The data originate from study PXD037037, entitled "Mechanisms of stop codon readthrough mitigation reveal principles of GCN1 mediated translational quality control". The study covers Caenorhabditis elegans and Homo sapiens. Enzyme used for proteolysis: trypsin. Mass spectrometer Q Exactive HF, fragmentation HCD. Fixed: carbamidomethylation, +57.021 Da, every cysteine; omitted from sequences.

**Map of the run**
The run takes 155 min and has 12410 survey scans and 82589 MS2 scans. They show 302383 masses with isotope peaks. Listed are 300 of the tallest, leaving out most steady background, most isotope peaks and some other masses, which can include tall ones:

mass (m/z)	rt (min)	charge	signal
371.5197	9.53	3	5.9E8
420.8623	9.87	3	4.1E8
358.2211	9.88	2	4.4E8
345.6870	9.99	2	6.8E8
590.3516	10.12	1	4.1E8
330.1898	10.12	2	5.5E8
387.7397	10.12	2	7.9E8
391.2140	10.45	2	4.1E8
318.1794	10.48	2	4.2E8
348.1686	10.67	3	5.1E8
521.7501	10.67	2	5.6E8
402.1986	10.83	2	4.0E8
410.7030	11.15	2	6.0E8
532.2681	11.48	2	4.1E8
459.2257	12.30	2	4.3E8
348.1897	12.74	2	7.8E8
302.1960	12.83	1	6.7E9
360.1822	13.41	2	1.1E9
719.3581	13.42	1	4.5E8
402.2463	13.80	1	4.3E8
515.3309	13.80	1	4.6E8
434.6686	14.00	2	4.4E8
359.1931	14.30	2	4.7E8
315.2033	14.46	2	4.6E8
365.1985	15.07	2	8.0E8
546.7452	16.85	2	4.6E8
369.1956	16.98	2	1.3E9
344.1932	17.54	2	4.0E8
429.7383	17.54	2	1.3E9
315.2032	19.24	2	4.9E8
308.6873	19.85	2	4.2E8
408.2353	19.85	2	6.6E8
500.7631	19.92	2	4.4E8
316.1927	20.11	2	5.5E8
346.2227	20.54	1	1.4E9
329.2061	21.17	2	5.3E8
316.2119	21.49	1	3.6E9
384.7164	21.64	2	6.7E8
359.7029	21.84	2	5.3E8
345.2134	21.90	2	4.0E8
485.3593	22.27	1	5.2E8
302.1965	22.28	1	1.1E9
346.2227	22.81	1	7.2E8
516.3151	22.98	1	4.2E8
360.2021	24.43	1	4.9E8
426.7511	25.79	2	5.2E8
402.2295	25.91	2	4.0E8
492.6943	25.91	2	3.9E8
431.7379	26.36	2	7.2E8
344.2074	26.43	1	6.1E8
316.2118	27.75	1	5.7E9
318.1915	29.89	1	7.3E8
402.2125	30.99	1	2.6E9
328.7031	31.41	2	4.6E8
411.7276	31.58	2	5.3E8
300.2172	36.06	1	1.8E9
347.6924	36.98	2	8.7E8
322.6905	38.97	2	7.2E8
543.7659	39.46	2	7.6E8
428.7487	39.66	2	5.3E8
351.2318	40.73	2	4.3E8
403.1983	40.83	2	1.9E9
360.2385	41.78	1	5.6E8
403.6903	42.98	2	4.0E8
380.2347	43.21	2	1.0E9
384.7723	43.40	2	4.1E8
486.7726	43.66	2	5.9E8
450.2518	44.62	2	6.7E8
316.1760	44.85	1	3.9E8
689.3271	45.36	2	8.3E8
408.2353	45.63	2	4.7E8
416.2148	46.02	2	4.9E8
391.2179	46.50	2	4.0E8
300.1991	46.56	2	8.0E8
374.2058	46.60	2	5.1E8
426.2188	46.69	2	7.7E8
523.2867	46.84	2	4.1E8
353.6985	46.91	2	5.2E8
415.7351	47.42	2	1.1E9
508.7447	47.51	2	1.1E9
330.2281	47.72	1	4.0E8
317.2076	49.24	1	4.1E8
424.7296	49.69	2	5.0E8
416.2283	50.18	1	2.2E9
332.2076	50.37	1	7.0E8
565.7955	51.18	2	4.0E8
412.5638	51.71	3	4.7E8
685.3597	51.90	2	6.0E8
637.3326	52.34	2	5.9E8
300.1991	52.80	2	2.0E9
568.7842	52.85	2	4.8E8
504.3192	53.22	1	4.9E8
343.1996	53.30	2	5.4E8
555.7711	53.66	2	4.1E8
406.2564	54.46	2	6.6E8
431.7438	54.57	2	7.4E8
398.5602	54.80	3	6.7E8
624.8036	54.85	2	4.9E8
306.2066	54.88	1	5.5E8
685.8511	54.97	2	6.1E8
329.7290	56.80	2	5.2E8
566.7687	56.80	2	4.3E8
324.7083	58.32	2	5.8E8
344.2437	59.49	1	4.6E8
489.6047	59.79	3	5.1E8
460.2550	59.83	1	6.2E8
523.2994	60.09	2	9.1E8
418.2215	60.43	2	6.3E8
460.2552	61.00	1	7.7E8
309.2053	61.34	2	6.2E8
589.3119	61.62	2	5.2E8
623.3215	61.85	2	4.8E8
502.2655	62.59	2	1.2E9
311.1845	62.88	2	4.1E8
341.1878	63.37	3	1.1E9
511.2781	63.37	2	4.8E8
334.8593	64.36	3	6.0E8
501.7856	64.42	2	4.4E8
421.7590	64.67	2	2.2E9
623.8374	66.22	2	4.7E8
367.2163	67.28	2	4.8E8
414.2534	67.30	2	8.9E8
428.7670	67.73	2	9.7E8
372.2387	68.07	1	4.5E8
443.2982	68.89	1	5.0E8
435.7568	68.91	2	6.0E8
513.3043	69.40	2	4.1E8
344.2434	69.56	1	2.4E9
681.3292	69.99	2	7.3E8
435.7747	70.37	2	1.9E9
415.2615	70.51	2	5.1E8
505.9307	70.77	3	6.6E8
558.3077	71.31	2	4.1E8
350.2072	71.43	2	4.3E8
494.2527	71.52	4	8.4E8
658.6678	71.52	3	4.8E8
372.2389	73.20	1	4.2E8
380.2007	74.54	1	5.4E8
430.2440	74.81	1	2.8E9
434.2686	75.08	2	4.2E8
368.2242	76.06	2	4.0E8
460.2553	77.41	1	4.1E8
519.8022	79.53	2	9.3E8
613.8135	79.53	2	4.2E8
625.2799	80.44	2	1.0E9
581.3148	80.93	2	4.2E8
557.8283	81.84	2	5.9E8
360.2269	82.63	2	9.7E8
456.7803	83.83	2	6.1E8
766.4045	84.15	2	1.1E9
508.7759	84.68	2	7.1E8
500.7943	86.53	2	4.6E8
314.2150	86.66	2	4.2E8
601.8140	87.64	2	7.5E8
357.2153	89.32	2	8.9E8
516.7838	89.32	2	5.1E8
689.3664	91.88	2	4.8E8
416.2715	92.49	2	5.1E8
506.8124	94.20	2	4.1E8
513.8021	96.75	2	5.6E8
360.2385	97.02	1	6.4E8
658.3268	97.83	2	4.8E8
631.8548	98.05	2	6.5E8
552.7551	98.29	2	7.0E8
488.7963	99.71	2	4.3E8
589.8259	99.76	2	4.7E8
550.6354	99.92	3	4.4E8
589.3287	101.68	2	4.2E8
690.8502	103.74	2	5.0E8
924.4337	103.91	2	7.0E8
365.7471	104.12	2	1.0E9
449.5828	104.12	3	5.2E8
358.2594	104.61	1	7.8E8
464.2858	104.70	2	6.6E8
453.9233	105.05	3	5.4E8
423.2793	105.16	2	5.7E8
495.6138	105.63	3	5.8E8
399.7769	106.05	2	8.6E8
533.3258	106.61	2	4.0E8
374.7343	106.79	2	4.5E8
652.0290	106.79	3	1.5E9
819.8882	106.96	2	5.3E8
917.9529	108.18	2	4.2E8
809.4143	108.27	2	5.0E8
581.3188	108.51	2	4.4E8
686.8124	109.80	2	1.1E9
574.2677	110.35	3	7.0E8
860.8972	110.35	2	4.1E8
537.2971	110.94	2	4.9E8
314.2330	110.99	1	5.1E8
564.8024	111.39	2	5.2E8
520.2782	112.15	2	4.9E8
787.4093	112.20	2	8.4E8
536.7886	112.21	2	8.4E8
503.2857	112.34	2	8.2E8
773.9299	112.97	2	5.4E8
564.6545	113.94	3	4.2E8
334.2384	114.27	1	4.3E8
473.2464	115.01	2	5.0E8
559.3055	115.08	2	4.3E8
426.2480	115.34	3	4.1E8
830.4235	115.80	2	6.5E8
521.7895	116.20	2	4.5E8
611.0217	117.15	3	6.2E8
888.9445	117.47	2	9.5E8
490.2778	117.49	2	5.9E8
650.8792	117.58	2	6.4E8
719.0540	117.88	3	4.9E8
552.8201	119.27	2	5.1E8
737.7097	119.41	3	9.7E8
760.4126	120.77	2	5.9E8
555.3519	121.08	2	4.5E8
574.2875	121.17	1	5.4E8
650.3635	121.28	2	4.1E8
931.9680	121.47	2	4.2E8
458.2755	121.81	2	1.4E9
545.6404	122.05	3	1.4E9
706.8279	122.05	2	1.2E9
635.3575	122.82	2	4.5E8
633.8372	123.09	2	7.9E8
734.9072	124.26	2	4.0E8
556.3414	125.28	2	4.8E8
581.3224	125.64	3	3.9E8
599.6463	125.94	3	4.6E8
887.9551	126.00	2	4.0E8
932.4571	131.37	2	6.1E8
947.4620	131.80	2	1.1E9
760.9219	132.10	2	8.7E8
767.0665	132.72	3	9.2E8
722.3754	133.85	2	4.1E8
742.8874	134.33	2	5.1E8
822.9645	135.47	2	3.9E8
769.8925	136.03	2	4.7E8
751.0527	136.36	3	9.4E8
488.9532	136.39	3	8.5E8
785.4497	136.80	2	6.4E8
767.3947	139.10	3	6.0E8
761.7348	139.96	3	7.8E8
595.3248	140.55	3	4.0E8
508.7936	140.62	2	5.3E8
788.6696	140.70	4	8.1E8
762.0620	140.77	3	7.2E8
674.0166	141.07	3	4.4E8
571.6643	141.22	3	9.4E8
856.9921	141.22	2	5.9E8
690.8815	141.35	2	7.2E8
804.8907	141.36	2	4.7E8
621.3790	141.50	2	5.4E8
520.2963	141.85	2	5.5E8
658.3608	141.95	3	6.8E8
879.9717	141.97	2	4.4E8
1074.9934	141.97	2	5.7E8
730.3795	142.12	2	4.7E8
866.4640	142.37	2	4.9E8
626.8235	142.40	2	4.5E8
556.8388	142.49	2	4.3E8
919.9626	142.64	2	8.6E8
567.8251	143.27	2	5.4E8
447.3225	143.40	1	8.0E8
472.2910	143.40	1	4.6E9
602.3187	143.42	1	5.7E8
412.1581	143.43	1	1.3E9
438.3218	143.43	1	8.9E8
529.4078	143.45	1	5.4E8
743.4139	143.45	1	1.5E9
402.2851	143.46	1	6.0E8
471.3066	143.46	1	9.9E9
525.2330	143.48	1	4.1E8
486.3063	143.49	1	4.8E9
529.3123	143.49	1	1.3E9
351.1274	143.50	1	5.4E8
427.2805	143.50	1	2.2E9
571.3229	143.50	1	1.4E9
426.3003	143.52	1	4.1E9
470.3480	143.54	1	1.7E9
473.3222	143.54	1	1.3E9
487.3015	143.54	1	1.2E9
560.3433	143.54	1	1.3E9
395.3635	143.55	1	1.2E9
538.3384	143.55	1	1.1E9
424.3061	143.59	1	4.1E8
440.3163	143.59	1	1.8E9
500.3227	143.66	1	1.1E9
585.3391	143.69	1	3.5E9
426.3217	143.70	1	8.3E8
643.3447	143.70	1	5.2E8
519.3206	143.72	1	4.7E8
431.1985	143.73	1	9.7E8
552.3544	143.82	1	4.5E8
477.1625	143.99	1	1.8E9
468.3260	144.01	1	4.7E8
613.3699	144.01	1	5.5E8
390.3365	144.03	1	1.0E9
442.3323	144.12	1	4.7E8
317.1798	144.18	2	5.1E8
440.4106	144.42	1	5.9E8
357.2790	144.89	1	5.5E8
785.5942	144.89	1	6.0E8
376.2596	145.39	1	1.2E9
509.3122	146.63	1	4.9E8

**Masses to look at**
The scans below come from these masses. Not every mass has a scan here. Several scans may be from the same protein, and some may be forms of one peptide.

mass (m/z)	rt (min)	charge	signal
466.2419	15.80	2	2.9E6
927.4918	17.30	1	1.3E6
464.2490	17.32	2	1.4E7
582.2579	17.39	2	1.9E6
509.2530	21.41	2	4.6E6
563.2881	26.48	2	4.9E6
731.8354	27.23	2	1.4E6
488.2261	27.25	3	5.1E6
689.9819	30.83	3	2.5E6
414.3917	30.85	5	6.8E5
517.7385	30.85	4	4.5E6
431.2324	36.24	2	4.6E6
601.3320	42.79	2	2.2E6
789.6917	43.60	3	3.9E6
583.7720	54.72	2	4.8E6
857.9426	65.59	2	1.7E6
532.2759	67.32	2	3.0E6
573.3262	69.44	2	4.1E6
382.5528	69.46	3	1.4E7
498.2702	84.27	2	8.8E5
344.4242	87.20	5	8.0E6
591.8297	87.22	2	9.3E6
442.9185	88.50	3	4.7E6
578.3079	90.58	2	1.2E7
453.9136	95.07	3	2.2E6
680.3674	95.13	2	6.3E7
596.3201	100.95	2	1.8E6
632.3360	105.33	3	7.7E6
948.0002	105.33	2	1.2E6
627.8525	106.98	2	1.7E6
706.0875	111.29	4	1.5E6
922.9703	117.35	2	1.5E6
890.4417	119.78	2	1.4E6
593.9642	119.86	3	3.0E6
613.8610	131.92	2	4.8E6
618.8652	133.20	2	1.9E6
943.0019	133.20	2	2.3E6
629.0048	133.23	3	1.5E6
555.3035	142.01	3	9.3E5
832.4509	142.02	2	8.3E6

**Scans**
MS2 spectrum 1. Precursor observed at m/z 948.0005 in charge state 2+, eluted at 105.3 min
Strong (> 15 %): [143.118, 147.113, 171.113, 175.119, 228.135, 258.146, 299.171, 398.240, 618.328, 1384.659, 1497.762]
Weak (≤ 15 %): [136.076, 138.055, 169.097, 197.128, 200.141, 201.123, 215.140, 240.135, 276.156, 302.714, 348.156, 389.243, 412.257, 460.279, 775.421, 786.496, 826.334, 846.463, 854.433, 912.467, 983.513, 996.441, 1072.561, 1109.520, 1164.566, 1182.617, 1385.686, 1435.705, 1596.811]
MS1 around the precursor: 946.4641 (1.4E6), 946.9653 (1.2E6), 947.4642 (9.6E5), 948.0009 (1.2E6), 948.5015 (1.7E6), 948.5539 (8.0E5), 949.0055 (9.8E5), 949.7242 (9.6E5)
Fragment matches:
| m/z | ion |
|---|---|
| 147.113 | y1 |
| 276.156 | y2 |
| 389.243 | y3 |
| 460.279 | y4 |
| 775.421 | y7 |
| 846.463 | y8 |
| 983.513 | y9 |
| 1182.617 | y11 |
| 1384.659 | y13 |
| 1497.762 | y14 |
| 1596.811 | y15 |
| 171.113 | b2 |
| 299.171 | b3 |
| 398.240 | b4 |
| 912.467 | b9 |
| 1435.705 | b14 |
| 258.146 | y2-18 |
| 854.433 | y16-17(2+) |
| 143.118 | a2 |
| 200.141 | internal VQ-28 |
| 201.123 | internal LS |
| 228.135 | internal VQ |
Leading candidate: AVQVLSDAQHASEVALEK
Estimated confidence: 0.99
Competing matches: nothing close

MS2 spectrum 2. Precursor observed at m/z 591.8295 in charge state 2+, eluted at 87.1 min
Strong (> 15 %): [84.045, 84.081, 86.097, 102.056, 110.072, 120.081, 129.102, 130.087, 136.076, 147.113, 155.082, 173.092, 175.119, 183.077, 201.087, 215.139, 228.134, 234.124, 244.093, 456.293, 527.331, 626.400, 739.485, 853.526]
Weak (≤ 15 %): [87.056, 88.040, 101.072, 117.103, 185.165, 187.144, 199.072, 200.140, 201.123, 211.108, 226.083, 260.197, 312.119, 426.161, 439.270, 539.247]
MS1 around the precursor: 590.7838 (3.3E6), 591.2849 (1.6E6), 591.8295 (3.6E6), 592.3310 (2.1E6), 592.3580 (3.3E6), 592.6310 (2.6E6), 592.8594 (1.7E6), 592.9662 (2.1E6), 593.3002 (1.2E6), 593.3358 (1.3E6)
Fragment matches:
| m/z | ion |
|---|---|
| 175.119 | y1 |
| 456.293 | y4 |
| 527.331 | y5 |
| 626.400 | y6 |
| 739.485 | y7 |
| 853.526 | y8 |
| 201.087 | b2 |
| 439.270 | y4-17 |
| 183.077 | b2-18 |
| 312.119 | b3-18 |
| 426.161 | b4-18 |
| 539.247 | b5-18 |
| 102.056 | a1 |
| 173.092 | a2 |
| 200.140 | internal NL-28 |
| 226.083 | internal EN-18 |
| 228.134 | internal NL |
| 244.093 | internal EN |
| 84.045 | E-18 immonium |
| 86.097 | L/I immonium |
| 87.056 | N immonium |
Leading candidate: EAENLVAPALR
Estimated confidence: 0.99
Competing matches: nothing close

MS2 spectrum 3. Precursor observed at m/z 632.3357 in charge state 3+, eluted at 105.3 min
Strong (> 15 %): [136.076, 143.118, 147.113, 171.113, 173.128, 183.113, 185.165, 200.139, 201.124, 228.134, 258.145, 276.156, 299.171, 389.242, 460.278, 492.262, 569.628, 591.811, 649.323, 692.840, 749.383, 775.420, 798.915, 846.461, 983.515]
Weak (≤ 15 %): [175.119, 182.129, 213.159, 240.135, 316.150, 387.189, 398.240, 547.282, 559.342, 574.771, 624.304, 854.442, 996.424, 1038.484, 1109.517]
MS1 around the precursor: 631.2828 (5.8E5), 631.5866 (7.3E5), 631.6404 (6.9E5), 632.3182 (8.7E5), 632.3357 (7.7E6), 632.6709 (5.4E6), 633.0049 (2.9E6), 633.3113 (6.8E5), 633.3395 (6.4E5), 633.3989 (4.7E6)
Same neutral mass as scan 1, in a different charge state and at about the same time. The peaks in common include that scan's b4, y1, y2, y3, y4, y7, y8 and y9.
Fragment matches:
| m/z | ion |
|---|---|
| 147.113 | y1 |
| 276.156 | y2 |
| 389.242 | y3 |
| 460.278 | y4 |
| 559.342 | y5 |
| 775.420 | y7 |
| 846.461 | y8 |
| 983.515 | y9 |
| 492.262 | y9(2+) |
| 591.811 | y11(2+) |
| 649.323 | y12(2+) |
| 692.840 | y13(2+) |
| 749.383 | y14(2+) |
| 798.915 | y15(2+) |
| 171.113 | b2 |
| 299.171 | b3 |
| 398.240 | b4 |
| 258.145 | y2-18 |
| 547.282 | y10-18(2+) |
| 143.118 | a2 |
| 173.128 | internal LS-28 |
| 183.113 | internal LS-18 |
| 185.165 | internal VL-28 |
| 200.139 | internal VQ-28 |
| 201.124 | internal LS |
| 213.159 | internal VL |
| 228.134 | internal VQ |
| 316.150 | internal LSD |
| 387.189 | internal LSDA |
Leading candidate: AVQVLSDAQHASEVALEK
Estimated confidence: 0.99
Competing matches: nothing close

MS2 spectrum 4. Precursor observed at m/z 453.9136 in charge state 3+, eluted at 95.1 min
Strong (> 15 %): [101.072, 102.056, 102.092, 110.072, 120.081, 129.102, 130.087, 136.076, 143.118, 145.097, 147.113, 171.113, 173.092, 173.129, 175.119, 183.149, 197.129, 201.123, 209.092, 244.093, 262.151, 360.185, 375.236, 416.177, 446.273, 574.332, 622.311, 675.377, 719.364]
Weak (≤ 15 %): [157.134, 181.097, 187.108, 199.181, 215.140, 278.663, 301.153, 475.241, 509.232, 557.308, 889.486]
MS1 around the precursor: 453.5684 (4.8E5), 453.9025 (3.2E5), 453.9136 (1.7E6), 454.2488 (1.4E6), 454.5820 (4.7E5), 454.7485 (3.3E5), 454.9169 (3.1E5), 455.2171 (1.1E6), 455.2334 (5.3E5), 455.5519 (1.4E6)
Fragment matches:
| m/z | ion |
|---|---|
| 175.119 | y1 |
| 262.151 | y2 |
| 375.236 | y3 |
| 446.273 | y4 |
| 574.332 | y5 |
| 675.377 | y6 |
| 171.113 | b2 |
| 557.308 | y5-17 |
| 278.663 | y5-18(2+) |
| 143.118 | a2 |
| 145.097 | internal TA-28 |
| 173.092 | internal TA |
| 173.129 | internal VT-28 |
| 201.123 | internal VT |
| 244.093 | internal QD |
| 301.153 | internal TAQ |
| 416.177 | internal TAQD |
| 101.072 | Q immonium |
Leading candidate: AVTAQDVTQALSR
Estimated confidence: 0.99
Competing matches: nothing close

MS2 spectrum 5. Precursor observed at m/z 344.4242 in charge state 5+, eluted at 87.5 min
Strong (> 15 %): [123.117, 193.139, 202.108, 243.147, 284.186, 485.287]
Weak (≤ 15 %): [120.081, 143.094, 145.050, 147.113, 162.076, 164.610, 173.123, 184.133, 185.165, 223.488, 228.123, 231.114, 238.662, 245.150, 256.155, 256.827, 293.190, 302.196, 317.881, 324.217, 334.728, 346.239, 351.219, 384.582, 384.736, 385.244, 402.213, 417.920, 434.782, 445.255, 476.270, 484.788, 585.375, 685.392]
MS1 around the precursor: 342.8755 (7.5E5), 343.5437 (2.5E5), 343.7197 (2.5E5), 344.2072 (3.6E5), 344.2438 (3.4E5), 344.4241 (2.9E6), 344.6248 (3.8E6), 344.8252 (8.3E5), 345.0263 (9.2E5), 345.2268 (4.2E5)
Fragment matches: no assignments
Leading candidate: no confident match

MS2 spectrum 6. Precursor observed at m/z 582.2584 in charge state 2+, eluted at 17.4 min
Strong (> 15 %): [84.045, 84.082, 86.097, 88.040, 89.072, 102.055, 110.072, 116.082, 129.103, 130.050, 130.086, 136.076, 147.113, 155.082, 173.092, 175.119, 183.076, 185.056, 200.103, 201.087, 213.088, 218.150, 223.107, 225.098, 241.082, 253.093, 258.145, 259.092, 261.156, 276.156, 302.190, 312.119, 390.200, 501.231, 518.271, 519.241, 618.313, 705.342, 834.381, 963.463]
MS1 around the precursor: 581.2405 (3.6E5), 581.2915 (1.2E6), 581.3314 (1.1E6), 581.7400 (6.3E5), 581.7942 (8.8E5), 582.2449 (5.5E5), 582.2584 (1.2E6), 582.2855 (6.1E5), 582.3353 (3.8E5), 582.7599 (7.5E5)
Fragment matches:
| m/z | ion |
|---|---|
| 147.113 | y1 |
| 276.156 | y2 |
| 390.200 | y3 |
| 519.241 | y4 |
| 618.313 | y5 |
| 705.342 | y6 |
| 834.381 | y7 |
| 201.087 | b2 |
| 129.103 | y1-18 |
| 130.086 | y1-17 |
| 258.145 | y2-18 |
| 501.231 | y4-18 |
| 183.076 | b2-18 |
| 312.119 | b3-18 |
| 102.055 | a1 |
| 173.092 | a2 |
| 241.082 | internal EE-18 |
| 259.092 | internal EE |
| 84.045 | E-18 immonium |
| 84.082 | K-17 immonium |
Leading candidate: EAEESVENEK
Estimated confidence: 0.99
Competing matches: nothing close

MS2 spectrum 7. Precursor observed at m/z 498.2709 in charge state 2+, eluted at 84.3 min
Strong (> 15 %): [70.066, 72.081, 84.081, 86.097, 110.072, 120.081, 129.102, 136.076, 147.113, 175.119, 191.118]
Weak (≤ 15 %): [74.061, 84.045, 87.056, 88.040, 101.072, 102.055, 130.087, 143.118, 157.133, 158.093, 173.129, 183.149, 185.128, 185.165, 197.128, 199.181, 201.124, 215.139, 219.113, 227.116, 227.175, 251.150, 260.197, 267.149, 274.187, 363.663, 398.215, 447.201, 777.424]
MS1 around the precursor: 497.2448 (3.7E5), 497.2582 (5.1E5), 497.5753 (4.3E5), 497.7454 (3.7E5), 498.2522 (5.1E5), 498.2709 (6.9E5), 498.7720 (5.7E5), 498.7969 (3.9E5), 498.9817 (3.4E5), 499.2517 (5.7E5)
Fragment matches:
| m/z | ion |
|---|---|
| 147.113 | y1 |
| 260.197 | y2 |
| 777.424 | y7 |
| 219.113 | b2 |
| 129.102 | y1-18 |
| 130.087 | y1-17 |
| 191.118 | a2 |
| 84.045 | Q-17 immonium |
| 84.081 | K-17 immonium |
| 86.097 | L/I immonium |
| 101.072 | Q immonium |
| 120.081 | F immonium |
Leading candidate: AFGGFQQLK
Estimated confidence: 0.90
Competing matches: nothing close

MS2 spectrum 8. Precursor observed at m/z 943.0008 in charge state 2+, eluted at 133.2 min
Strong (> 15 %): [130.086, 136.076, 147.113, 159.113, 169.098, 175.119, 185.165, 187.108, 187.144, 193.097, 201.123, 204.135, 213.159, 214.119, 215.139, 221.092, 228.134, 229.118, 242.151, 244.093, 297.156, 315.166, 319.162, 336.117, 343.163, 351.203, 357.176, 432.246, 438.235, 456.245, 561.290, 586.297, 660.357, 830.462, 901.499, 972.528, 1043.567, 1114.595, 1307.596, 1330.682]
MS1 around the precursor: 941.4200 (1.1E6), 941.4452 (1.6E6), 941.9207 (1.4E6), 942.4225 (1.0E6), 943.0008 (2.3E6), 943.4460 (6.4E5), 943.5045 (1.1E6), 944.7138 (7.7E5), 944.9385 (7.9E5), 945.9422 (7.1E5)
Fragment matches:
| m/z | ion |
|---|---|
| 147.113 | y1 |
| 319.162 | y3 |
| 432.246 | y4 |
| 561.290 | y5 |
| 660.357 | y6 |
| 830.462 | y8 |
| 901.499 | y9 |
| 972.528 | y10 |
| 1043.567 | y11 |
| 1330.682 | y14 |
| 213.159 | b2 |
| 456.245 | b5 |
| 130.086 | y1-17 |
| 438.235 | b5-18 |
| 185.165 | a2 |
| 159.113 | internal VS-28 |
| 169.098 | internal VS-18 |
| 187.108 | internal VS |
| 201.123 | internal VE-28 |
| 214.119 | internal GGV |
| 229.118 | internal VE |
| 242.151 | internal AGL |
| 244.093 | internal EGG |
| 343.163 | internal VEGG |
Leading candidate: LVEGGVSEAAAAGLVEIGDK
Estimated confidence: 0.99
Competing matches: nothing close

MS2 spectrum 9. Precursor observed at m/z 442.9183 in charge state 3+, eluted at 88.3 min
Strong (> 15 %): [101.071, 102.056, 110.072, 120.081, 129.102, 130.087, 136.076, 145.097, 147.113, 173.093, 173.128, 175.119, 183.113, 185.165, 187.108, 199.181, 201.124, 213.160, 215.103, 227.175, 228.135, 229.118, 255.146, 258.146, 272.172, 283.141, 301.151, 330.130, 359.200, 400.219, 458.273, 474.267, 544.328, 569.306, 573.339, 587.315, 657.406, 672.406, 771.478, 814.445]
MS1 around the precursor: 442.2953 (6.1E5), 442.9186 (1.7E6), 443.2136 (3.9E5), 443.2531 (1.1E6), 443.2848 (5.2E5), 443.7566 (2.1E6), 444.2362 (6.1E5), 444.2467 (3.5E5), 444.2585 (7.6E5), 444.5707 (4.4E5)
Fragment matches:
| m/z | ion |
|---|---|
| 175.119 | y1 |
| 272.172 | y2 |
| 359.200 | y3 |
| 458.273 | y4 |
| 587.315 | y5 |
| 814.445 | y8 |
| 173.093 | b2 |
| 301.151 | b3 |
| 400.219 | b4 |
| 255.146 | y2-17 |
| 569.306 | y5-18 |
| 283.141 | b3-18 |
| 145.097 | a2 |
| 228.135 | internal AGV |
| 101.071 | Q immonium |
| 102.056 | E immonium |
Leading candidate: ATQVLAGVEVSPR
Estimated confidence: 0.99
Competing matches: nothing close
Probable co-eluting peptide: IVVVDAIR, charge 2, m/z 442.78; its peaks: b2 213.160, y4 474.267, y5 573.339, y6 672.406, y7 771.478

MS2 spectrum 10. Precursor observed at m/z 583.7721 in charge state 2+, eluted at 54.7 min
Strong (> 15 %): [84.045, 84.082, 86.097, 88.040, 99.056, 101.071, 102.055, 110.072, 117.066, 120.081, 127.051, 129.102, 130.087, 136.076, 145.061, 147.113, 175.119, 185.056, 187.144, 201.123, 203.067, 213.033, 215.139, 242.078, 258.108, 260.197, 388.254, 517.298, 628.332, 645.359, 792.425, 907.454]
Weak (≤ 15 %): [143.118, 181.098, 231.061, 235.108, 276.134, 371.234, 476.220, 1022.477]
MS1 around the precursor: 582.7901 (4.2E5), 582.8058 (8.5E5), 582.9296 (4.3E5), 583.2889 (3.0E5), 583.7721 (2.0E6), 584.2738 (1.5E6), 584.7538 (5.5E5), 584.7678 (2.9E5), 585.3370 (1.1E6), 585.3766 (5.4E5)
Fragment matches:
| m/z | ion |
|---|---|
| 147.113 | y1 |
| 260.197 | y2 |
| 388.254 | y3 |
| 517.298 | y4 |
| 645.359 | y5 |
| 792.425 | y6 |
| 907.454 | y7 |
| 1022.477 | y8 |
| 145.061 | b2 |
| 129.102 | y1-18 |
| 130.087 | y1-17 |
| 628.332 | y5-17 |
| 127.051 | b2-18 |
| 242.078 | b3-18 |
| 117.066 | a2 |
| 185.056 | internal SD-18 |
| 203.067 | internal SD |
| 231.061 | internal DD |
| 258.108 | internal QE |
| 276.134 | internal FQ |
| 84.045 | E-18 immonium |
| 84.082 | K-17 immonium |
| 86.097 | L/I immonium |
| 88.040 | D immonium |
| 101.071 | Q immonium |
| 102.055 | E immonium |
| 120.081 | F immonium |
Leading candidate: GSDDFQEQLK
Estimated confidence: 0.99
Competing matches: nothing close

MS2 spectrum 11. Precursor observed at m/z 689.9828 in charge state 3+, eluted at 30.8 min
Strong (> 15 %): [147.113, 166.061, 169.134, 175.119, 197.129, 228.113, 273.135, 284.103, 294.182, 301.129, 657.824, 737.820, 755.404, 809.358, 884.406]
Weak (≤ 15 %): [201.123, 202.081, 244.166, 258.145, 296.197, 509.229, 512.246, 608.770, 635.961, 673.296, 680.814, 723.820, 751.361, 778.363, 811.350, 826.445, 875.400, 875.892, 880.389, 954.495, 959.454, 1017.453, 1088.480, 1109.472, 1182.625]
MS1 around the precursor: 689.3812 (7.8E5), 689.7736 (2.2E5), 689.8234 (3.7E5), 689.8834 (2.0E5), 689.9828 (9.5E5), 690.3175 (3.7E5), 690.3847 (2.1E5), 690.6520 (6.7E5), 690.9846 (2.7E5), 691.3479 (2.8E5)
Fragment matches:
| m/z | ion |
|---|---|
| 147.113 | y1 |
| 294.182 | y2 |
| 751.361 | y6 |
| 959.454 | y8 |
| 778.363 | y13(2+) |
| 884.406 | y15(2+) |
| 301.129 | b2 |
| 1109.472 | b9 |
| 875.400 | y15-18(2+) |
| 875.892 | y15-17(2+) |
| 273.135 | a2 |
Leading candidate: YHPDRNPNDAHAQEEFK
Estimated confidence: 0.90
Competing matches: nothing close

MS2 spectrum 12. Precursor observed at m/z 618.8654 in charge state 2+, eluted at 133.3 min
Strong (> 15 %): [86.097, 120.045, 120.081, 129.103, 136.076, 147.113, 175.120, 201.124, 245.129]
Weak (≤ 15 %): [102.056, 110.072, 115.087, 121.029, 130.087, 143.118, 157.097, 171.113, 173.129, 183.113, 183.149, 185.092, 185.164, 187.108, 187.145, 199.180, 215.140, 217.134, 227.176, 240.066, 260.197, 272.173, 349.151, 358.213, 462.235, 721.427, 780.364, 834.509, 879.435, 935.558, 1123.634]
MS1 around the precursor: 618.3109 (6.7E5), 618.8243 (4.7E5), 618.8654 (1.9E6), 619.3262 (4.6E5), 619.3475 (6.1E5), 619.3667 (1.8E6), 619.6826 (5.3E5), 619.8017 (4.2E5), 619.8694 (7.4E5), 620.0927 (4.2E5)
Fragment matches:
| m/z | ion |
|---|---|
| 147.113 | y1 |
| 260.197 | y2 |
| 721.427 | y6 |
| 834.509 | y7 |
| 935.558 | y8 |
| 1123.634 | y10 |
| 201.124 | b2 |
| 129.103 | y1-18 |
| 130.087 | y1-17 |
| 183.113 | b2-18 |
| 173.129 | a2 |
| 187.145 | internal TI-28 |
| 199.180 | internal LI-28 |
| 215.140 | internal TI |
| 227.176 | internal LI |
| 349.151 | internal SNF |
| 462.235 | internal ISNF |
| 86.097 | L/I immonium |
| 120.081 | F immonium |
Leading candidate: ISTTISNFLIK
Estimated confidence: 0.99
Competing matches: nothing close

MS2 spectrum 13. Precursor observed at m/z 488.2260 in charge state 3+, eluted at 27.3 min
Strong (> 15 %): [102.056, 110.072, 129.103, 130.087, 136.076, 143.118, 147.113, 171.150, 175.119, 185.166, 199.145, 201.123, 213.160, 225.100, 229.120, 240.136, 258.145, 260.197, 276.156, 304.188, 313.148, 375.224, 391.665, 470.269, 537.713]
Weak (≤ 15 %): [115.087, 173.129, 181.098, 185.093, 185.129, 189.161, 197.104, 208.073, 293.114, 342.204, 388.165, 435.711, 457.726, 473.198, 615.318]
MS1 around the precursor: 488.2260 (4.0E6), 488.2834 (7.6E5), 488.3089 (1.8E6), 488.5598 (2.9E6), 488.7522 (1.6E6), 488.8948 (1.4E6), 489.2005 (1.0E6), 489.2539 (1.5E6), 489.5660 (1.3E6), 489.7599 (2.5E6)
Fragment matches:
| m/z | ion |
|---|---|
| 147.113 | y1 |
| 276.156 | y2 |
| 225.100 | b2 |
| 388.165 | b3 |
| 391.665 | b6(2+) |
| 473.198 | b7(2+) |
| 537.713 | b8(2+) |
| 129.103 | y1-18 |
| 130.087 | y1-17 |
| 258.145 | y2-18 |
| 197.104 | a2 |
| 293.114 | internal EY |
| 102.056 | E immonium |
| 110.072 | H immonium |
| 136.076 | Y immonium |
Leading candidate: SHYQHEYELEK
Estimated confidence: 0.99
Competing matches: nothing close

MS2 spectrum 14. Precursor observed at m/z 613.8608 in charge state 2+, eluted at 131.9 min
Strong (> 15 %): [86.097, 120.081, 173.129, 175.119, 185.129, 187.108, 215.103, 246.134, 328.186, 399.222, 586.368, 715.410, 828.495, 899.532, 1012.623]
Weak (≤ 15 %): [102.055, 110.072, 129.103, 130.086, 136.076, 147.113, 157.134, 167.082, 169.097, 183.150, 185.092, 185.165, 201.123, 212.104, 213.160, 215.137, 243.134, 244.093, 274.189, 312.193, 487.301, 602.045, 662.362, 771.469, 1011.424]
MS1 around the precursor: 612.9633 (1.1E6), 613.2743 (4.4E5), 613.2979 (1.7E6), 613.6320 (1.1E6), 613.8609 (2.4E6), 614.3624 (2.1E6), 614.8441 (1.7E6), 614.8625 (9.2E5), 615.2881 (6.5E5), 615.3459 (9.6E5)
Fragment matches:
| m/z | ion |
|---|---|
| 175.119 | y1 |
| 274.189 | y2 |
| 487.301 | y4 |
| 586.368 | y5 |
| 715.410 | y6 |
| 828.495 | y7 |
| 899.532 | y8 |
| 1012.623 | y9 |
| 215.103 | b2 |
| 328.186 | b3 |
| 399.222 | b4 |
| 187.108 | a2 |
| 157.134 | internal LA-28 |
| 185.129 | internal LA |
| 185.165 | internal VL-28 |
| 213.160 | internal VL |
| 243.134 | internal IE |
| 86.097 | L/I immonium |
| 102.055 | E immonium |
Leading candidate: DVLAIEVNVVR
Estimated confidence: 0.99
Competing matches: nothing close

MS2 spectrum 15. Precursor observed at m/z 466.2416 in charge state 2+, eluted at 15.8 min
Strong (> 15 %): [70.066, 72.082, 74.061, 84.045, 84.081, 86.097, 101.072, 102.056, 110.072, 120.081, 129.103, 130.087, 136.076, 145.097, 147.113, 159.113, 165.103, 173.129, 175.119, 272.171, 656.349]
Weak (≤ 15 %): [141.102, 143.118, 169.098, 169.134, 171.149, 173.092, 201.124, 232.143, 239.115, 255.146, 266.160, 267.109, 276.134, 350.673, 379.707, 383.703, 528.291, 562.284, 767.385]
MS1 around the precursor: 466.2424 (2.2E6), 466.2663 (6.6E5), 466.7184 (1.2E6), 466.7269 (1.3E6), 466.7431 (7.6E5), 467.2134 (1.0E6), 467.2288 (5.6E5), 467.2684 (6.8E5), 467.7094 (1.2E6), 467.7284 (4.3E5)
Fragment matches:
| m/z | ion |
|---|---|
| 175.119 | y1 |
| 272.171 | y2 |
| 528.291 | y4 |
| 656.349 | y5 |
| 276.134 | b2 |
| 255.146 | y2-17 |
| 767.385 | y6-17 |
| 70.066 | P immonium |
| 84.045 | Q-17 immonium |
| 101.072 | Q immonium |
| 120.081 | F immonium |
Leading candidate: FQQQQPR
Estimated confidence: 0.95
Competing matches: nothing close

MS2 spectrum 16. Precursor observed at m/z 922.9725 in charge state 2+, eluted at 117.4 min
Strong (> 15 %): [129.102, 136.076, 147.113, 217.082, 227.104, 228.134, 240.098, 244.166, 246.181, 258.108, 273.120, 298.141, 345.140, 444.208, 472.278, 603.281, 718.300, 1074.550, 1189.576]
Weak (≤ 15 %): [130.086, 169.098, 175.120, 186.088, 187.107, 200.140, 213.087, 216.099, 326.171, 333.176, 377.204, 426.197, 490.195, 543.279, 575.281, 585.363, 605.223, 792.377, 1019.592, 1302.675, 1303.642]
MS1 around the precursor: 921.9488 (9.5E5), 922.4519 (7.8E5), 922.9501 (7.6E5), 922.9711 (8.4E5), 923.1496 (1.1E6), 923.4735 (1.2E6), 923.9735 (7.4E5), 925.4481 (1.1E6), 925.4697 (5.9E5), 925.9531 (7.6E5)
Fragment matches:
| m/z | ion |
|---|---|
| 147.113 | y1 |
| 246.181 | y2 |
| 472.278 | y4 |
| 585.363 | y5 |
| 1074.550 | y9 |
| 1189.576 | y10 |
| 187.107 | b2 |
| 444.208 | b4 |
| 543.279 | b5 |
| 129.102 | y1-18 |
| 130.086 | y1-17 |
| 169.098 | b2-18 |
| 298.141 | b3-18 |
| 426.197 | b4-18 |
| 200.140 | internal QV-28 |
| 213.087 | internal DP |
| 217.082 | internal SE |
| 227.104 | internal PE |
| 228.134 | internal QV |
| 240.098 | internal EQ-18 |
| 258.108 | internal EQ |
| 326.171 | internal IDP |
| 345.140 | internal SEQ |
| 490.195 | internal PDYN |
| 603.281 | internal PDYNI |
| 136.076 | Y immonium |
Leading candidate: VSEQVIDPDYNIPEVK
Estimated confidence: 0.99
Competing matches: nothing close

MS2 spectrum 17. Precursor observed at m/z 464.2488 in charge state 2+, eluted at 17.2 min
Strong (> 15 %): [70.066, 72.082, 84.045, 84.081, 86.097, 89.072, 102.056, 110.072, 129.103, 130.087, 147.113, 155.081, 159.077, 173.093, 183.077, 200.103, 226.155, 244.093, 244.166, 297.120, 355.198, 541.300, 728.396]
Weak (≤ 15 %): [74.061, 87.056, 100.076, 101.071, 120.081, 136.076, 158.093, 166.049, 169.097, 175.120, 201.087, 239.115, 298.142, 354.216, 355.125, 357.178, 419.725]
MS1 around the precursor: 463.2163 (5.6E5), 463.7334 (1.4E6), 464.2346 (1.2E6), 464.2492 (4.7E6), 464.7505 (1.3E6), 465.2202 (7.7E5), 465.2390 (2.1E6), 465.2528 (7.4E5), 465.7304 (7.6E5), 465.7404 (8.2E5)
Fragment matches:
| m/z | ion |
|---|---|
| 147.113 | y1 |
| 244.166 | y2 |
| 728.396 | y6 |
| 200.103 | b2 |
| 129.103 | y1-18 |
| 130.087 | y1-17 |
| 226.155 | y2-18 |
| 354.216 | y3-18 |
| 355.198 | y3-17 |
| 419.725 | y7-18(2+) |
| 183.077 | b2-17 |
| 244.093 | internal EN |
| 357.178 | internal ENI |
| 70.066 | P immonium |
| 84.045 | E-18 immonium |
| 84.081 | K-17 immonium |
| 86.097 | L/I immonium |
| 87.056 | N immonium |
| 101.071 | Q immonium |
| 102.056 | E immonium |
Leading candidate: AQENIQPK
Estimated confidence: 0.90
Competing matches: nothing close

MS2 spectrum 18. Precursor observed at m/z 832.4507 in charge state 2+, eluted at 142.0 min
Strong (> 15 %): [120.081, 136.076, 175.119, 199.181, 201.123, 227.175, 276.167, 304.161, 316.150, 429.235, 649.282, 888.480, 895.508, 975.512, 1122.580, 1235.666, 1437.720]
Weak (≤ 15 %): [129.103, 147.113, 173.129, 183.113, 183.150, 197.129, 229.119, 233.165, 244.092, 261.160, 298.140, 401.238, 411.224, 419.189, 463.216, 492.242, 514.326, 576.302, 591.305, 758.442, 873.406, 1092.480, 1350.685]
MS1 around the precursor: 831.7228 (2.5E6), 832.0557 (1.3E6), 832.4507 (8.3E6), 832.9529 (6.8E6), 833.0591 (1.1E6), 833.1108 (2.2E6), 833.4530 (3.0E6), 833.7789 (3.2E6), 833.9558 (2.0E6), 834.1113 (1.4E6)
Fragment matches:
| m/z | ion |
|---|---|
| 175.119 | y1 |
| 276.167 | y2 |
| 492.242 | y4 |
| 591.305 | y5 |
| 888.480 | y8 |
| 975.512 | y9 |
| 1122.580 | y10 |
| 1235.666 | y11 |
| 1350.685 | y12 |
| 1437.720 | y13 |
| 227.175 | b2 |
| 429.235 | b4 |
| 411.224 | b4-18 |
| 199.181 | a2 |
| 401.238 | a4 |
| 173.129 | internal IS-28 |
| 183.113 | internal IS-18 |
| 201.123 | internal IS |
| 229.119 | internal DL |
| 233.165 | internal LF-28 |
| 261.160 | internal LF |
| 298.140 | internal ISD-18 |
| 316.150 | internal ISD |
| 463.216 | internal SDLF |
| 120.081 | F immonium |
Leading candidate: LISDLFSPSIVTDTR
Estimated confidence: 0.99
Competing matches: nothing close

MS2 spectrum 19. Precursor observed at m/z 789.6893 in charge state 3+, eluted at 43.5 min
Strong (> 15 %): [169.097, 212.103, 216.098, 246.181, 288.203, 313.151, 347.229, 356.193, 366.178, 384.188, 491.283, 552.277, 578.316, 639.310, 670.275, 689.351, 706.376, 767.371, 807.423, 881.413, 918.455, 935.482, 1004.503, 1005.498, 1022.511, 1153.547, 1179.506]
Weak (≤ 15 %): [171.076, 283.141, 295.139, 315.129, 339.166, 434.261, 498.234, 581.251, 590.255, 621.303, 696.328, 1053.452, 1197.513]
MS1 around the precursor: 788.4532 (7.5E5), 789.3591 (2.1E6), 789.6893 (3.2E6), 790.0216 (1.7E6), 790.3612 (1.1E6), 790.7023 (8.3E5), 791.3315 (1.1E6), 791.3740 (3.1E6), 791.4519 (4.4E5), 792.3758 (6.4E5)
Fragment matches: no assignments
Leading candidate: no confident match

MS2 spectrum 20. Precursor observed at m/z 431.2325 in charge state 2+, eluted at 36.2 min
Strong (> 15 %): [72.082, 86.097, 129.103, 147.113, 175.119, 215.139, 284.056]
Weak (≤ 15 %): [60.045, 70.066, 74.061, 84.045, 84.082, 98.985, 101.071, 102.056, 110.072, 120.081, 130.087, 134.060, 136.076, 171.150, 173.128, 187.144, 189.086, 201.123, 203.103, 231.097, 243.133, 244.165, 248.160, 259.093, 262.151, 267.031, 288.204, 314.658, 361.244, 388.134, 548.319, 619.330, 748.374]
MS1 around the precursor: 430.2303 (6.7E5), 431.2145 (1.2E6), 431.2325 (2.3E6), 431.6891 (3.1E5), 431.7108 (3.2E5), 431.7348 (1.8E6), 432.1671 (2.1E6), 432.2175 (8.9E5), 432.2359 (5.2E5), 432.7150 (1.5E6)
Fragment matches:
| m/z | ion |
|---|---|
| 147.113 | y1 |
| 248.160 | y2 |
| 361.244 | y3 |
| 619.330 | y5 |
| 748.374 | y6 |
| 243.133 | b2 |
| 129.103 | y1-18 |
| 130.087 | y1-17 |
| 215.139 | a2 |
| 231.097 | internal EE-28 |
| 259.093 | internal EE |
| 388.134 | internal EEE |
| 74.061 | T immonium |
| 84.045 | E-18 immonium |
| 84.082 | K-17 immonium |
| 86.097 | L/I immonium |
| 102.056 | E immonium |
Leading candidate: LEEELTK
Estimated confidence: 0.85
Competing matches: nothing close

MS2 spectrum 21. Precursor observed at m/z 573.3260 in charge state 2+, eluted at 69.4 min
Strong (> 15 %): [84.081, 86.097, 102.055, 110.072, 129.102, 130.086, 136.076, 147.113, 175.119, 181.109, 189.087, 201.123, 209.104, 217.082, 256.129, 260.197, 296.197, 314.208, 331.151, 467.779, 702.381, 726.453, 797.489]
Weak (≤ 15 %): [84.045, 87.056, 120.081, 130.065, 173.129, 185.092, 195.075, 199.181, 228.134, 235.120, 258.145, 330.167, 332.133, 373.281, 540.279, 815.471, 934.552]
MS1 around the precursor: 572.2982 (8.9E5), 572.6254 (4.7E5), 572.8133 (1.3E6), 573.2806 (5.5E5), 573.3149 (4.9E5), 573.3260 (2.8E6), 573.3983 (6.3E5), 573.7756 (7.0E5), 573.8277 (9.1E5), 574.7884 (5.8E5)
Fragment matches:
| m/z | ion |
|---|---|
| 175.119 | y1 |
| 726.453 | y6 |
| 797.489 | y7 |
| 934.552 | y8 |
| 467.779 | y8(2+) |
| 195.075 | b2-17 |
| 331.151 | b3-18 |
| 332.133 | b3-17 |
| 87.056 | a1 |
| 84.045 | E-18 immonium |
| 86.097 | L/I immonium |
| 102.055 | E immonium |
| 110.072 | H immonium |
Leading candidate: NPHAPLEVLR
Estimated confidence: 0.90
Competing matches: nothing close

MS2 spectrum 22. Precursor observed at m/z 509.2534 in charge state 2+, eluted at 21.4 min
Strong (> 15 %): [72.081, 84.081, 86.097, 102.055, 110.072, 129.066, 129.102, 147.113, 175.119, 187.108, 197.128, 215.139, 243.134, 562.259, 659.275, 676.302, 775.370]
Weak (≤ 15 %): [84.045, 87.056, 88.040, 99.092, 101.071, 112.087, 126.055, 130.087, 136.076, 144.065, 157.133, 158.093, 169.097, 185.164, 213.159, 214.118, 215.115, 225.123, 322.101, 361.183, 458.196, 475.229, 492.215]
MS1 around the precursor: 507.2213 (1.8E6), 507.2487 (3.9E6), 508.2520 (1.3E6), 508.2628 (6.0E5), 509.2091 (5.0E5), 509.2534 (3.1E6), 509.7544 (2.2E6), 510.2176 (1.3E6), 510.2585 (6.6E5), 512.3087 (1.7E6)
Fragment matches:
| m/z | ion |
|---|---|
| 175.119 | y1 |
| 361.183 | y3 |
| 475.229 | y4 |
| 562.259 | y5 |
| 676.302 | y6 |
| 775.370 | y7 |
| 243.134 | b2 |
| 158.093 | y1-17 |
| 458.196 | y4-17 |
| 659.275 | y6-17 |
| 225.123 | b2-18 |
| 102.055 | a1 |
| 215.139 | a2 |
| 185.164 | internal IV-28 |
| 213.159 | internal IV |
| 214.118 | internal VN |
| 72.081 | V immonium |
| 84.045 | E-18 immonium |
| 86.097 | L/I immonium |
| 87.056 | N immonium |
| 88.040 | D immonium |
| 112.087 | R-17 immonium |
Leading candidate: EIVNSNADR
Estimated confidence: 0.99
Competing matches: nothing close

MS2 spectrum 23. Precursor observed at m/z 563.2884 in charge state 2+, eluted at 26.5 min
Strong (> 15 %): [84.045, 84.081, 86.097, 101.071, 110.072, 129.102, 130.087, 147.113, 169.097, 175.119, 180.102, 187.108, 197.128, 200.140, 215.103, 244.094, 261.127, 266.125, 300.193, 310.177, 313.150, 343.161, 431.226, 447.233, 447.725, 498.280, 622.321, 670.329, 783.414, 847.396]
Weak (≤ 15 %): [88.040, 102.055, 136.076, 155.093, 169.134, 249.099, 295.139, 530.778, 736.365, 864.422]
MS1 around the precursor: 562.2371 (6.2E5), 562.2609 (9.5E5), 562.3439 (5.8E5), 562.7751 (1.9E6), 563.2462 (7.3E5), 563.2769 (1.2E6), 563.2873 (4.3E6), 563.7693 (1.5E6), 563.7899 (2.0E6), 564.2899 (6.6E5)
Fragment matches:
| m/z | ion |
|---|---|
| 175.119 | y1 |
| 498.280 | y4 |
| 670.329 | y6 |
| 783.414 | y7 |
| 215.103 | b2 |
| 343.161 | b3 |
| 447.233 | y8-18(2+) |
| 447.725 | y8-17(2+) |
| 187.108 | a2 |
| 84.045 | Q-17 immonium |
| 86.097 | L/I immonium |
| 88.040 | D immonium |
| 101.071 | Q immonium |
| 110.072 | H immonium |
Leading candidate: VDQLGDSHVR
Estimated confidence: 0.99
Competing matches: nothing close

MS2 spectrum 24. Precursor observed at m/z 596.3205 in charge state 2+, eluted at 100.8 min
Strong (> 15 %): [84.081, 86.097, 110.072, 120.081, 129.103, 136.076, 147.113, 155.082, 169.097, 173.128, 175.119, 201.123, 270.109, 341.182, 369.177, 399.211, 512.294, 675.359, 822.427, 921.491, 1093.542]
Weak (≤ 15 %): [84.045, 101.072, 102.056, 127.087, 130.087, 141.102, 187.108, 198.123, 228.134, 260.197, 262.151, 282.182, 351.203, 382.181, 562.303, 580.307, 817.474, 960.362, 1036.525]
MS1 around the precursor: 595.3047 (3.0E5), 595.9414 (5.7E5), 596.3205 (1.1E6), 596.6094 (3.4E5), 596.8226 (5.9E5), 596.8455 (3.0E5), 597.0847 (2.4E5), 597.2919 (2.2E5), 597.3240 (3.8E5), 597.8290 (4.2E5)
Fragment matches:
| m/z | ion |
|---|---|
| 147.113 | y1 |
| 260.197 | y2 |
| 817.474 | y7 |
| 228.134 | b2 |
| 129.103 | y1-18 |
| 130.087 | y1-17 |
| 84.045 | E-18 immonium |
| 84.081 | K-17 immonium |
| 86.097 | L/I immonium |
| 102.056 | E immonium |
Leading candidate: INM(ox)SLDEIIK
Estimated confidence: 0.90
Competing matches: nothing close

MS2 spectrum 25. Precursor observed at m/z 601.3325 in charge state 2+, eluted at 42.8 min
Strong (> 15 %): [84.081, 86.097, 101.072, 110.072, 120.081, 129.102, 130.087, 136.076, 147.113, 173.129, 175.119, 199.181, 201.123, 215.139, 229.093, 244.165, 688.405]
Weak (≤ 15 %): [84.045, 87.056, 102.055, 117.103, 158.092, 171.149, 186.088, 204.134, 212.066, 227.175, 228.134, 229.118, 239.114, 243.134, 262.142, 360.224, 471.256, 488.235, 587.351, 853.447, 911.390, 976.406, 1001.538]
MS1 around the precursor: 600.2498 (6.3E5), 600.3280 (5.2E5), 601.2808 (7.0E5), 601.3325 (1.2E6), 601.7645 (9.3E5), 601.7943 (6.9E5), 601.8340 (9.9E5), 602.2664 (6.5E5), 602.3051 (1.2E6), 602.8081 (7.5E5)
Fragment matches:
| m/z | ion |
|---|---|
| 147.113 | y1 |
| 360.224 | y3 |
| 587.351 | y5 |
| 688.405 | y6 |
| 1001.538 | y9 |
| 201.123 | b2 |
| 129.102 | y1-18 |
| 130.087 | y1-17 |
| 471.256 | y4-17 |
| 173.129 | a2 |
| 244.165 | a3 |
| 158.092 | internal AN-28 |
| 186.088 | internal AN |
| 228.134 | internal VQ |
| 84.045 | Q-17 immonium |
| 84.081 | K-17 immonium |
| 86.097 | L/I immonium |
| 87.056 | N immonium |
| 101.072 | Q immonium |
Leading candidate: SIANQTVQNVK
Estimated confidence: 0.99
Competing matches: nothing close

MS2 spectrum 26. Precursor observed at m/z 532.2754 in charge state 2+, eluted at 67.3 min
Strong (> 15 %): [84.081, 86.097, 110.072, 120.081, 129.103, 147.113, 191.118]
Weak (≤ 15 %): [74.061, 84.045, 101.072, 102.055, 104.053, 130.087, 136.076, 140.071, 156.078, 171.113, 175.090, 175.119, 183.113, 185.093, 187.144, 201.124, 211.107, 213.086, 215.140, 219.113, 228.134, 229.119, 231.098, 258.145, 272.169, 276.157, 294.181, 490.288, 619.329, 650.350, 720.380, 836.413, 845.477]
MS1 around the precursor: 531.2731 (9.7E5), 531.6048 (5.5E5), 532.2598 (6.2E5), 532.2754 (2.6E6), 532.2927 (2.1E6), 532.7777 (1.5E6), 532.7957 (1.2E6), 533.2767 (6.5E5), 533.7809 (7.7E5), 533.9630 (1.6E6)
Fragment matches:
| m/z | ion |
|---|---|
| 147.113 | y1 |
| 294.181 | y2 |
| 650.350 | y5 |
| 836.413 | y7 |
| 228.134 | b2 |
| 129.103 | y1-18 |
| 130.087 | y1-17 |
| 211.107 | b2-17 |
| 84.045 | E-18 immonium |
| 84.081 | K-17 immonium |
| 86.097 | L/I immonium |
| 101.072 | Q immonium |
| 102.055 | E immonium |
| 120.081 | F immonium |
Leading candidate: LNADVQEFK
Estimated confidence: 0.99
Competing matches: nothing close

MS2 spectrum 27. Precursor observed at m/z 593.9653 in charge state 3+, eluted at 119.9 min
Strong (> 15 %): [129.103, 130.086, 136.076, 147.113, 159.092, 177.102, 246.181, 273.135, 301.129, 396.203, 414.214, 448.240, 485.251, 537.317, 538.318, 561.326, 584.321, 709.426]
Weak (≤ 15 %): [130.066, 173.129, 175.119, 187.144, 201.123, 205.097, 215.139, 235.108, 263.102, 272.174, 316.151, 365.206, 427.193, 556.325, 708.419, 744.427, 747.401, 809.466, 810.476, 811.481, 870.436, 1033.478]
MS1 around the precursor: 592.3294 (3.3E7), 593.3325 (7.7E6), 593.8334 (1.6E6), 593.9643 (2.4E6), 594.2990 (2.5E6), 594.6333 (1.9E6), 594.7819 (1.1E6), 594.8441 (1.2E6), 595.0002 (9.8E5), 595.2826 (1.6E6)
Fragment matches:
| m/z | ion |
|---|---|
| 147.113 | y1 |
| 246.181 | y2 |
| 448.240 | y4 |
| 561.326 | y5 |
| 747.401 | y6 |
| 301.129 | b2 |
| 414.214 | b3 |
| 485.251 | b4 |
| 584.321 | b5 |
| 1033.478 | b9 |
| 129.103 | y1-18 |
| 130.086 | y1-17 |
| 396.203 | b3-18 |
| 273.135 | a2 |
| 556.325 | a5 |
| 173.129 | internal IS-28 |
| 201.123 | internal IS |
| 316.151 | internal ISD |
| 136.076 | Y immonium |
| 159.092 | W immonium |
Leading candidate: HYIAVYGDNWISDVK
Estimated confidence: 0.99
Competing matches: nothing close

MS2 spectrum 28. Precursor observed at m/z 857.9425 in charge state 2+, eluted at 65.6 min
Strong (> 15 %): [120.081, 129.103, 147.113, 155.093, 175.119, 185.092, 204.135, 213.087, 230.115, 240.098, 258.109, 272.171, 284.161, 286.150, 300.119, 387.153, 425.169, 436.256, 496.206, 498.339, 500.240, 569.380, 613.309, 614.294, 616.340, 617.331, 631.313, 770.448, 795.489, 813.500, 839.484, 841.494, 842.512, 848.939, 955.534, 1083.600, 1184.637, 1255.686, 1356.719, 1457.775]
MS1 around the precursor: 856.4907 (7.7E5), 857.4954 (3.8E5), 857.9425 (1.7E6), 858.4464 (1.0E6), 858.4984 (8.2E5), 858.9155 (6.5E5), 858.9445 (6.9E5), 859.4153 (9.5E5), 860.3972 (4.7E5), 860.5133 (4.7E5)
Fragment matches:
| m/z | ion |
|---|---|
| 175.119 | y1 |
| 498.339 | y4 |
| 569.380 | y5 |
| 770.448 | y7 |
| 841.494 | y8 |
| 955.534 | y9 |
| 1083.600 | y10 |
| 1184.637 | y11 |
| 1255.686 | y12 |
| 1356.719 | y13 |
| 1457.775 | y14 |
| 258.109 | b2 |
| 240.098 | b2-18 |
| 230.115 | a2 |
| 848.939 | precursor-18(2+) |
Leading candidate: QETTATQNANSAPLLR
Estimated confidence: 0.99
Competing matches: nothing close

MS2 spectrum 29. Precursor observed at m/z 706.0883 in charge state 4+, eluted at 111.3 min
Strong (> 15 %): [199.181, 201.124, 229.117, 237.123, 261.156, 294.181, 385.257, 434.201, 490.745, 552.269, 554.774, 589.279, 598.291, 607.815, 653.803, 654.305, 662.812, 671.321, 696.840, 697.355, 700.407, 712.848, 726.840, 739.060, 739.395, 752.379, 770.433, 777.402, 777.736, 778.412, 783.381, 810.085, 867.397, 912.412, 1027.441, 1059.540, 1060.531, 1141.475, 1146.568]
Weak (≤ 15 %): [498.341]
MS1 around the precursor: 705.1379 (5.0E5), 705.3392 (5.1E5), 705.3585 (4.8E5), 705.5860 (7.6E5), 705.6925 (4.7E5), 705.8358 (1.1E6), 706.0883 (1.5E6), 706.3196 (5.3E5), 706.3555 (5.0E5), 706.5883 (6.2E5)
Fragment matches:
| m/z | ion |
|---|---|
| 294.181 | y2 |
| 552.269 | y4 |
| 752.379 | y6 |
| 912.412 | y7 |
| 1027.441 | y8 |
| 1141.475 | y9 |
| 229.117 | b2 |
| 867.397 | b7 |
| 434.201 | b7(2+) |
| 490.745 | b8(2+) |
| 554.774 | b9(2+) |
| 598.291 | b10(2+) |
| 662.812 | b11(2+) |
| 726.840 | b12(2+) |
| 783.381 | b13(2+) |
| 589.279 | b10-18(2+) |
| 653.803 | b11-18(2+) |
| 654.305 | b11-17(2+) |
| 201.124 | a2 |
Leading candidate: IDRESHELQSEQLLNDCSIEEFK isolated at M+2
Estimated confidence: 0.99
Competing matches: nothing close

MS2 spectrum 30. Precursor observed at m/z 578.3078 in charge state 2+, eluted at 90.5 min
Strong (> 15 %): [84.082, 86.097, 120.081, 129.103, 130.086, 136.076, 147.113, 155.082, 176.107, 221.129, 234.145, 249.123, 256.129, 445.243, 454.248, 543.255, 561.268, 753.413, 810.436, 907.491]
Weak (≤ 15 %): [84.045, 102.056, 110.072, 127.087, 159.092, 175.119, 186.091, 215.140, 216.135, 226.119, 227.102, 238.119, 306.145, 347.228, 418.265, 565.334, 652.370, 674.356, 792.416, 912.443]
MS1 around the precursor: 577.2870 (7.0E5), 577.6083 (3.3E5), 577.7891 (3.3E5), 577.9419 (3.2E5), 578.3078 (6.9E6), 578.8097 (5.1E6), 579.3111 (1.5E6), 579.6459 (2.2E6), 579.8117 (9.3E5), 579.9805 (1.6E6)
Fragment matches:
| m/z | ion |
|---|---|
| 147.113 | y1 |
| 234.145 | y2 |
| 347.228 | y3 |
| 418.265 | y4 |
| 565.334 | y5 |
| 652.370 | y6 |
| 753.413 | y7 |
| 810.436 | y8 |
| 907.491 | y9 |
| 454.248 | y9(2+) |
| 249.123 | b2 |
| 129.103 | y1-18 |
| 130.086 | y1-17 |
| 216.135 | y2-18 |
| 445.243 | y9-18(2+) |
| 221.129 | a2 |
| 127.087 | internal PG-28 |
| 155.082 | internal PG |
| 238.119 | internal TPG-18 |
| 256.129 | internal TPG |
| 306.145 | internal SFA |
| 561.268 | internal PGTSFA |
| 84.082 | K-17 immonium |
| 86.097 | L/I immonium |
| 120.081 | F immonium |
Leading candidate: FTPGTSFAISK
Estimated confidence: 0.99
Competing matches: nothing close

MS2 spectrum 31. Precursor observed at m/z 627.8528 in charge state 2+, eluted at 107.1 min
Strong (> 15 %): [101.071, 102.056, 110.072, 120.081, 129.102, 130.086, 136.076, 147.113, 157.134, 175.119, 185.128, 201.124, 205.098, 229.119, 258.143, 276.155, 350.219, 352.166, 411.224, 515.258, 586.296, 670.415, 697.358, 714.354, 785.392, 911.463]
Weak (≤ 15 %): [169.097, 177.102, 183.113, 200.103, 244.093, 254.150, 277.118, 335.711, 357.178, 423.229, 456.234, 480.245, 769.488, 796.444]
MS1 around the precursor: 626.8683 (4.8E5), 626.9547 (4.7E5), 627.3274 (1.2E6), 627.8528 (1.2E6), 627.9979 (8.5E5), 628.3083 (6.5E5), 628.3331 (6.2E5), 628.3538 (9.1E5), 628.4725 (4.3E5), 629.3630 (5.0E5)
Fragment matches:
| m/z | ion |
|---|---|
| 147.113 | y1 |
| 670.415 | y6 |
| 335.711 | y6(2+) |
| 769.488 | y7 |
| 229.119 | b2 |
| 357.178 | b3 |
| 129.102 | y1-18 |
| 130.086 | y1-17 |
| 201.124 | a2 |
| 411.224 | internal PALE |
| 101.071 | Q immonium |
| 102.056 | E immonium |
Leading candidate: LDQEVPALELK
Estimated confidence: 0.95
Competing matches: nothing close

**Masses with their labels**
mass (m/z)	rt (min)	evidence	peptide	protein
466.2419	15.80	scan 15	FQQQQPR	pqn-53
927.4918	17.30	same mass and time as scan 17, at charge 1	AQENIQPK	lnkn-1
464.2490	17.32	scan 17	AQENIQPK	lnkn-1
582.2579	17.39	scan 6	EAEESVENEK	spg-20
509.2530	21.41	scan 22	EIVNSNADR	ddx-27
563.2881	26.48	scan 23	VDQLGDSHVR	ima-2
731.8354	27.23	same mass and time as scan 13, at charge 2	SHYQHEYELEK	swsn-3
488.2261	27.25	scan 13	SHYQHEYELEK	swsn-3
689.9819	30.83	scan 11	YHPDRNPNDAHAQEEFK	dnj-16
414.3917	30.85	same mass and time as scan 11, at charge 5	YHPDRNPNDAHAQEEFK	dnj-16
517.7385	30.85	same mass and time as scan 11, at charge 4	YHPDRNPNDAHAQEEFK	dnj-16
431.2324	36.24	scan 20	LEEELTK	swsn-3 (or a close relative)
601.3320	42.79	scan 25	SIANQTVQNVK	spg-20
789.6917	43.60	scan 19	not assigned	-
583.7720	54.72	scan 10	GSDDFQEQLK	swsn-3
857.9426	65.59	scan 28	QETTATQNANSAPLLR	swsn-3
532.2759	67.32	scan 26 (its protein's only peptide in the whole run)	LNADVQEFK	haf-6 (rests on one peptide)
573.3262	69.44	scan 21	NPHAPLEVLR	ima-2
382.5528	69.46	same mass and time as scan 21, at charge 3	NPHAPLEVLR	ima-2
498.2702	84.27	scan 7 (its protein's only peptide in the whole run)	AFGGFQQLK	Fatty-acid and retinol-binding protein 1 (Q20226) (rests on one peptide)
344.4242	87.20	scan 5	not assigned	-
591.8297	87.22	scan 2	EAENLVAPALR	ima-2
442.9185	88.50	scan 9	ATQVLAGVEVSPR	ucr-2.1
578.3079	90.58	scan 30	FTPGTSFAISK	lnkn-1
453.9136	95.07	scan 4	AVTAQDVTQALSR	ucr-2.1
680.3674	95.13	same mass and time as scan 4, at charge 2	AVTAQDVTQALSR	ucr-2.1
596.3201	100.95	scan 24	INM(ox)SLDEIIK	pqn-53
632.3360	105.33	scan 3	AVQVLSDAQHASEVALEK	ucr-2.1
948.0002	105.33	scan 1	AVQVLSDAQHASEVALEK	ucr-2.1
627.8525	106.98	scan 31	LDQEVPALELK	spg-20
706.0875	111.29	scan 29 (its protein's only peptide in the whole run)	IDRESHELQSEQLLNDCSIEEFK isolated at M+2	ADF-H domain-containing protein (Q8IAA5) (rests on one peptide)
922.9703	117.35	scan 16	VSEQVIDPDYNIPEVK	lys-3
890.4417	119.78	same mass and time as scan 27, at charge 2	HYIAVYGDNWISDVK	dnj-16
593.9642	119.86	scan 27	HYIAVYGDNWISDVK	dnj-16
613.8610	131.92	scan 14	DVLAIEVNVVR	ucr-2.1
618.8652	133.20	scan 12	ISTTISNFLIK	spg-20
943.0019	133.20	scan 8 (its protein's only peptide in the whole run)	LVEGGVSEAAAAGLVEIGDK	spig-1 (rests on one peptide)
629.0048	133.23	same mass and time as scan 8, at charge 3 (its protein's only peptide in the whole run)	LVEGGVSEAAAAGLVEIGDK	spig-1 (rests on one peptide)
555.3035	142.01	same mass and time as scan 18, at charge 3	LISDLFSPSIVTDTR	swsn-3
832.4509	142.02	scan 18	LISDLFSPSIVTDTR	swsn-3

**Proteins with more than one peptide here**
- Scans 1, 3, 4, 9 and 14: 4 peptides of Peptidase_M16 domain-containing protein (ucr-2.1, G5EDD1). These scans cover residues 118-128, 352-382 and 390-402 of its 424 residues.
- Scans 2, 21 and 23: 3 peptides of Importin subunit alpha-2 (ima-2, P91276). These scans cover residues 228-237, 251-260 and 314-324 of its 531 residues.
- Scans 6, 12, 25 and 31: 4 peptides of Inheritance of peroxisomes protein 1 (spg-20, O44735). These scans cover residues 98-107, 254-264, 392-402 and 463-473 of its 476 residues.
- Scans 10, 13, 18, 20 and 28: 5 peptides of HMG box domain-containing protein (swsn-3, Q9BL39). These scans cover residues 73-83, 154-168, 193-199, 214-223 and 259-274 of its 338 residues. 1 of the peptides could also come from a close relative.
- Scans 11 and 27: 2 peptides of J domain-containing protein (dnj-16, C1P627). These scans cover residues 61-77 and 280-294 of its 395 residues.
- Scans 15 and 24: 2 peptides of Prion-like-(Q/N-rich)-domain-bearing protein (pqn-53, Q21793). These scans cover residues 5-14 and 288-294 of its 361 residues.
- Scans 17 and 30: 2 peptides of Protein linkin (lnkn-1, P30639). These scans cover residues 71-81 and 370-377 of its 599 residues.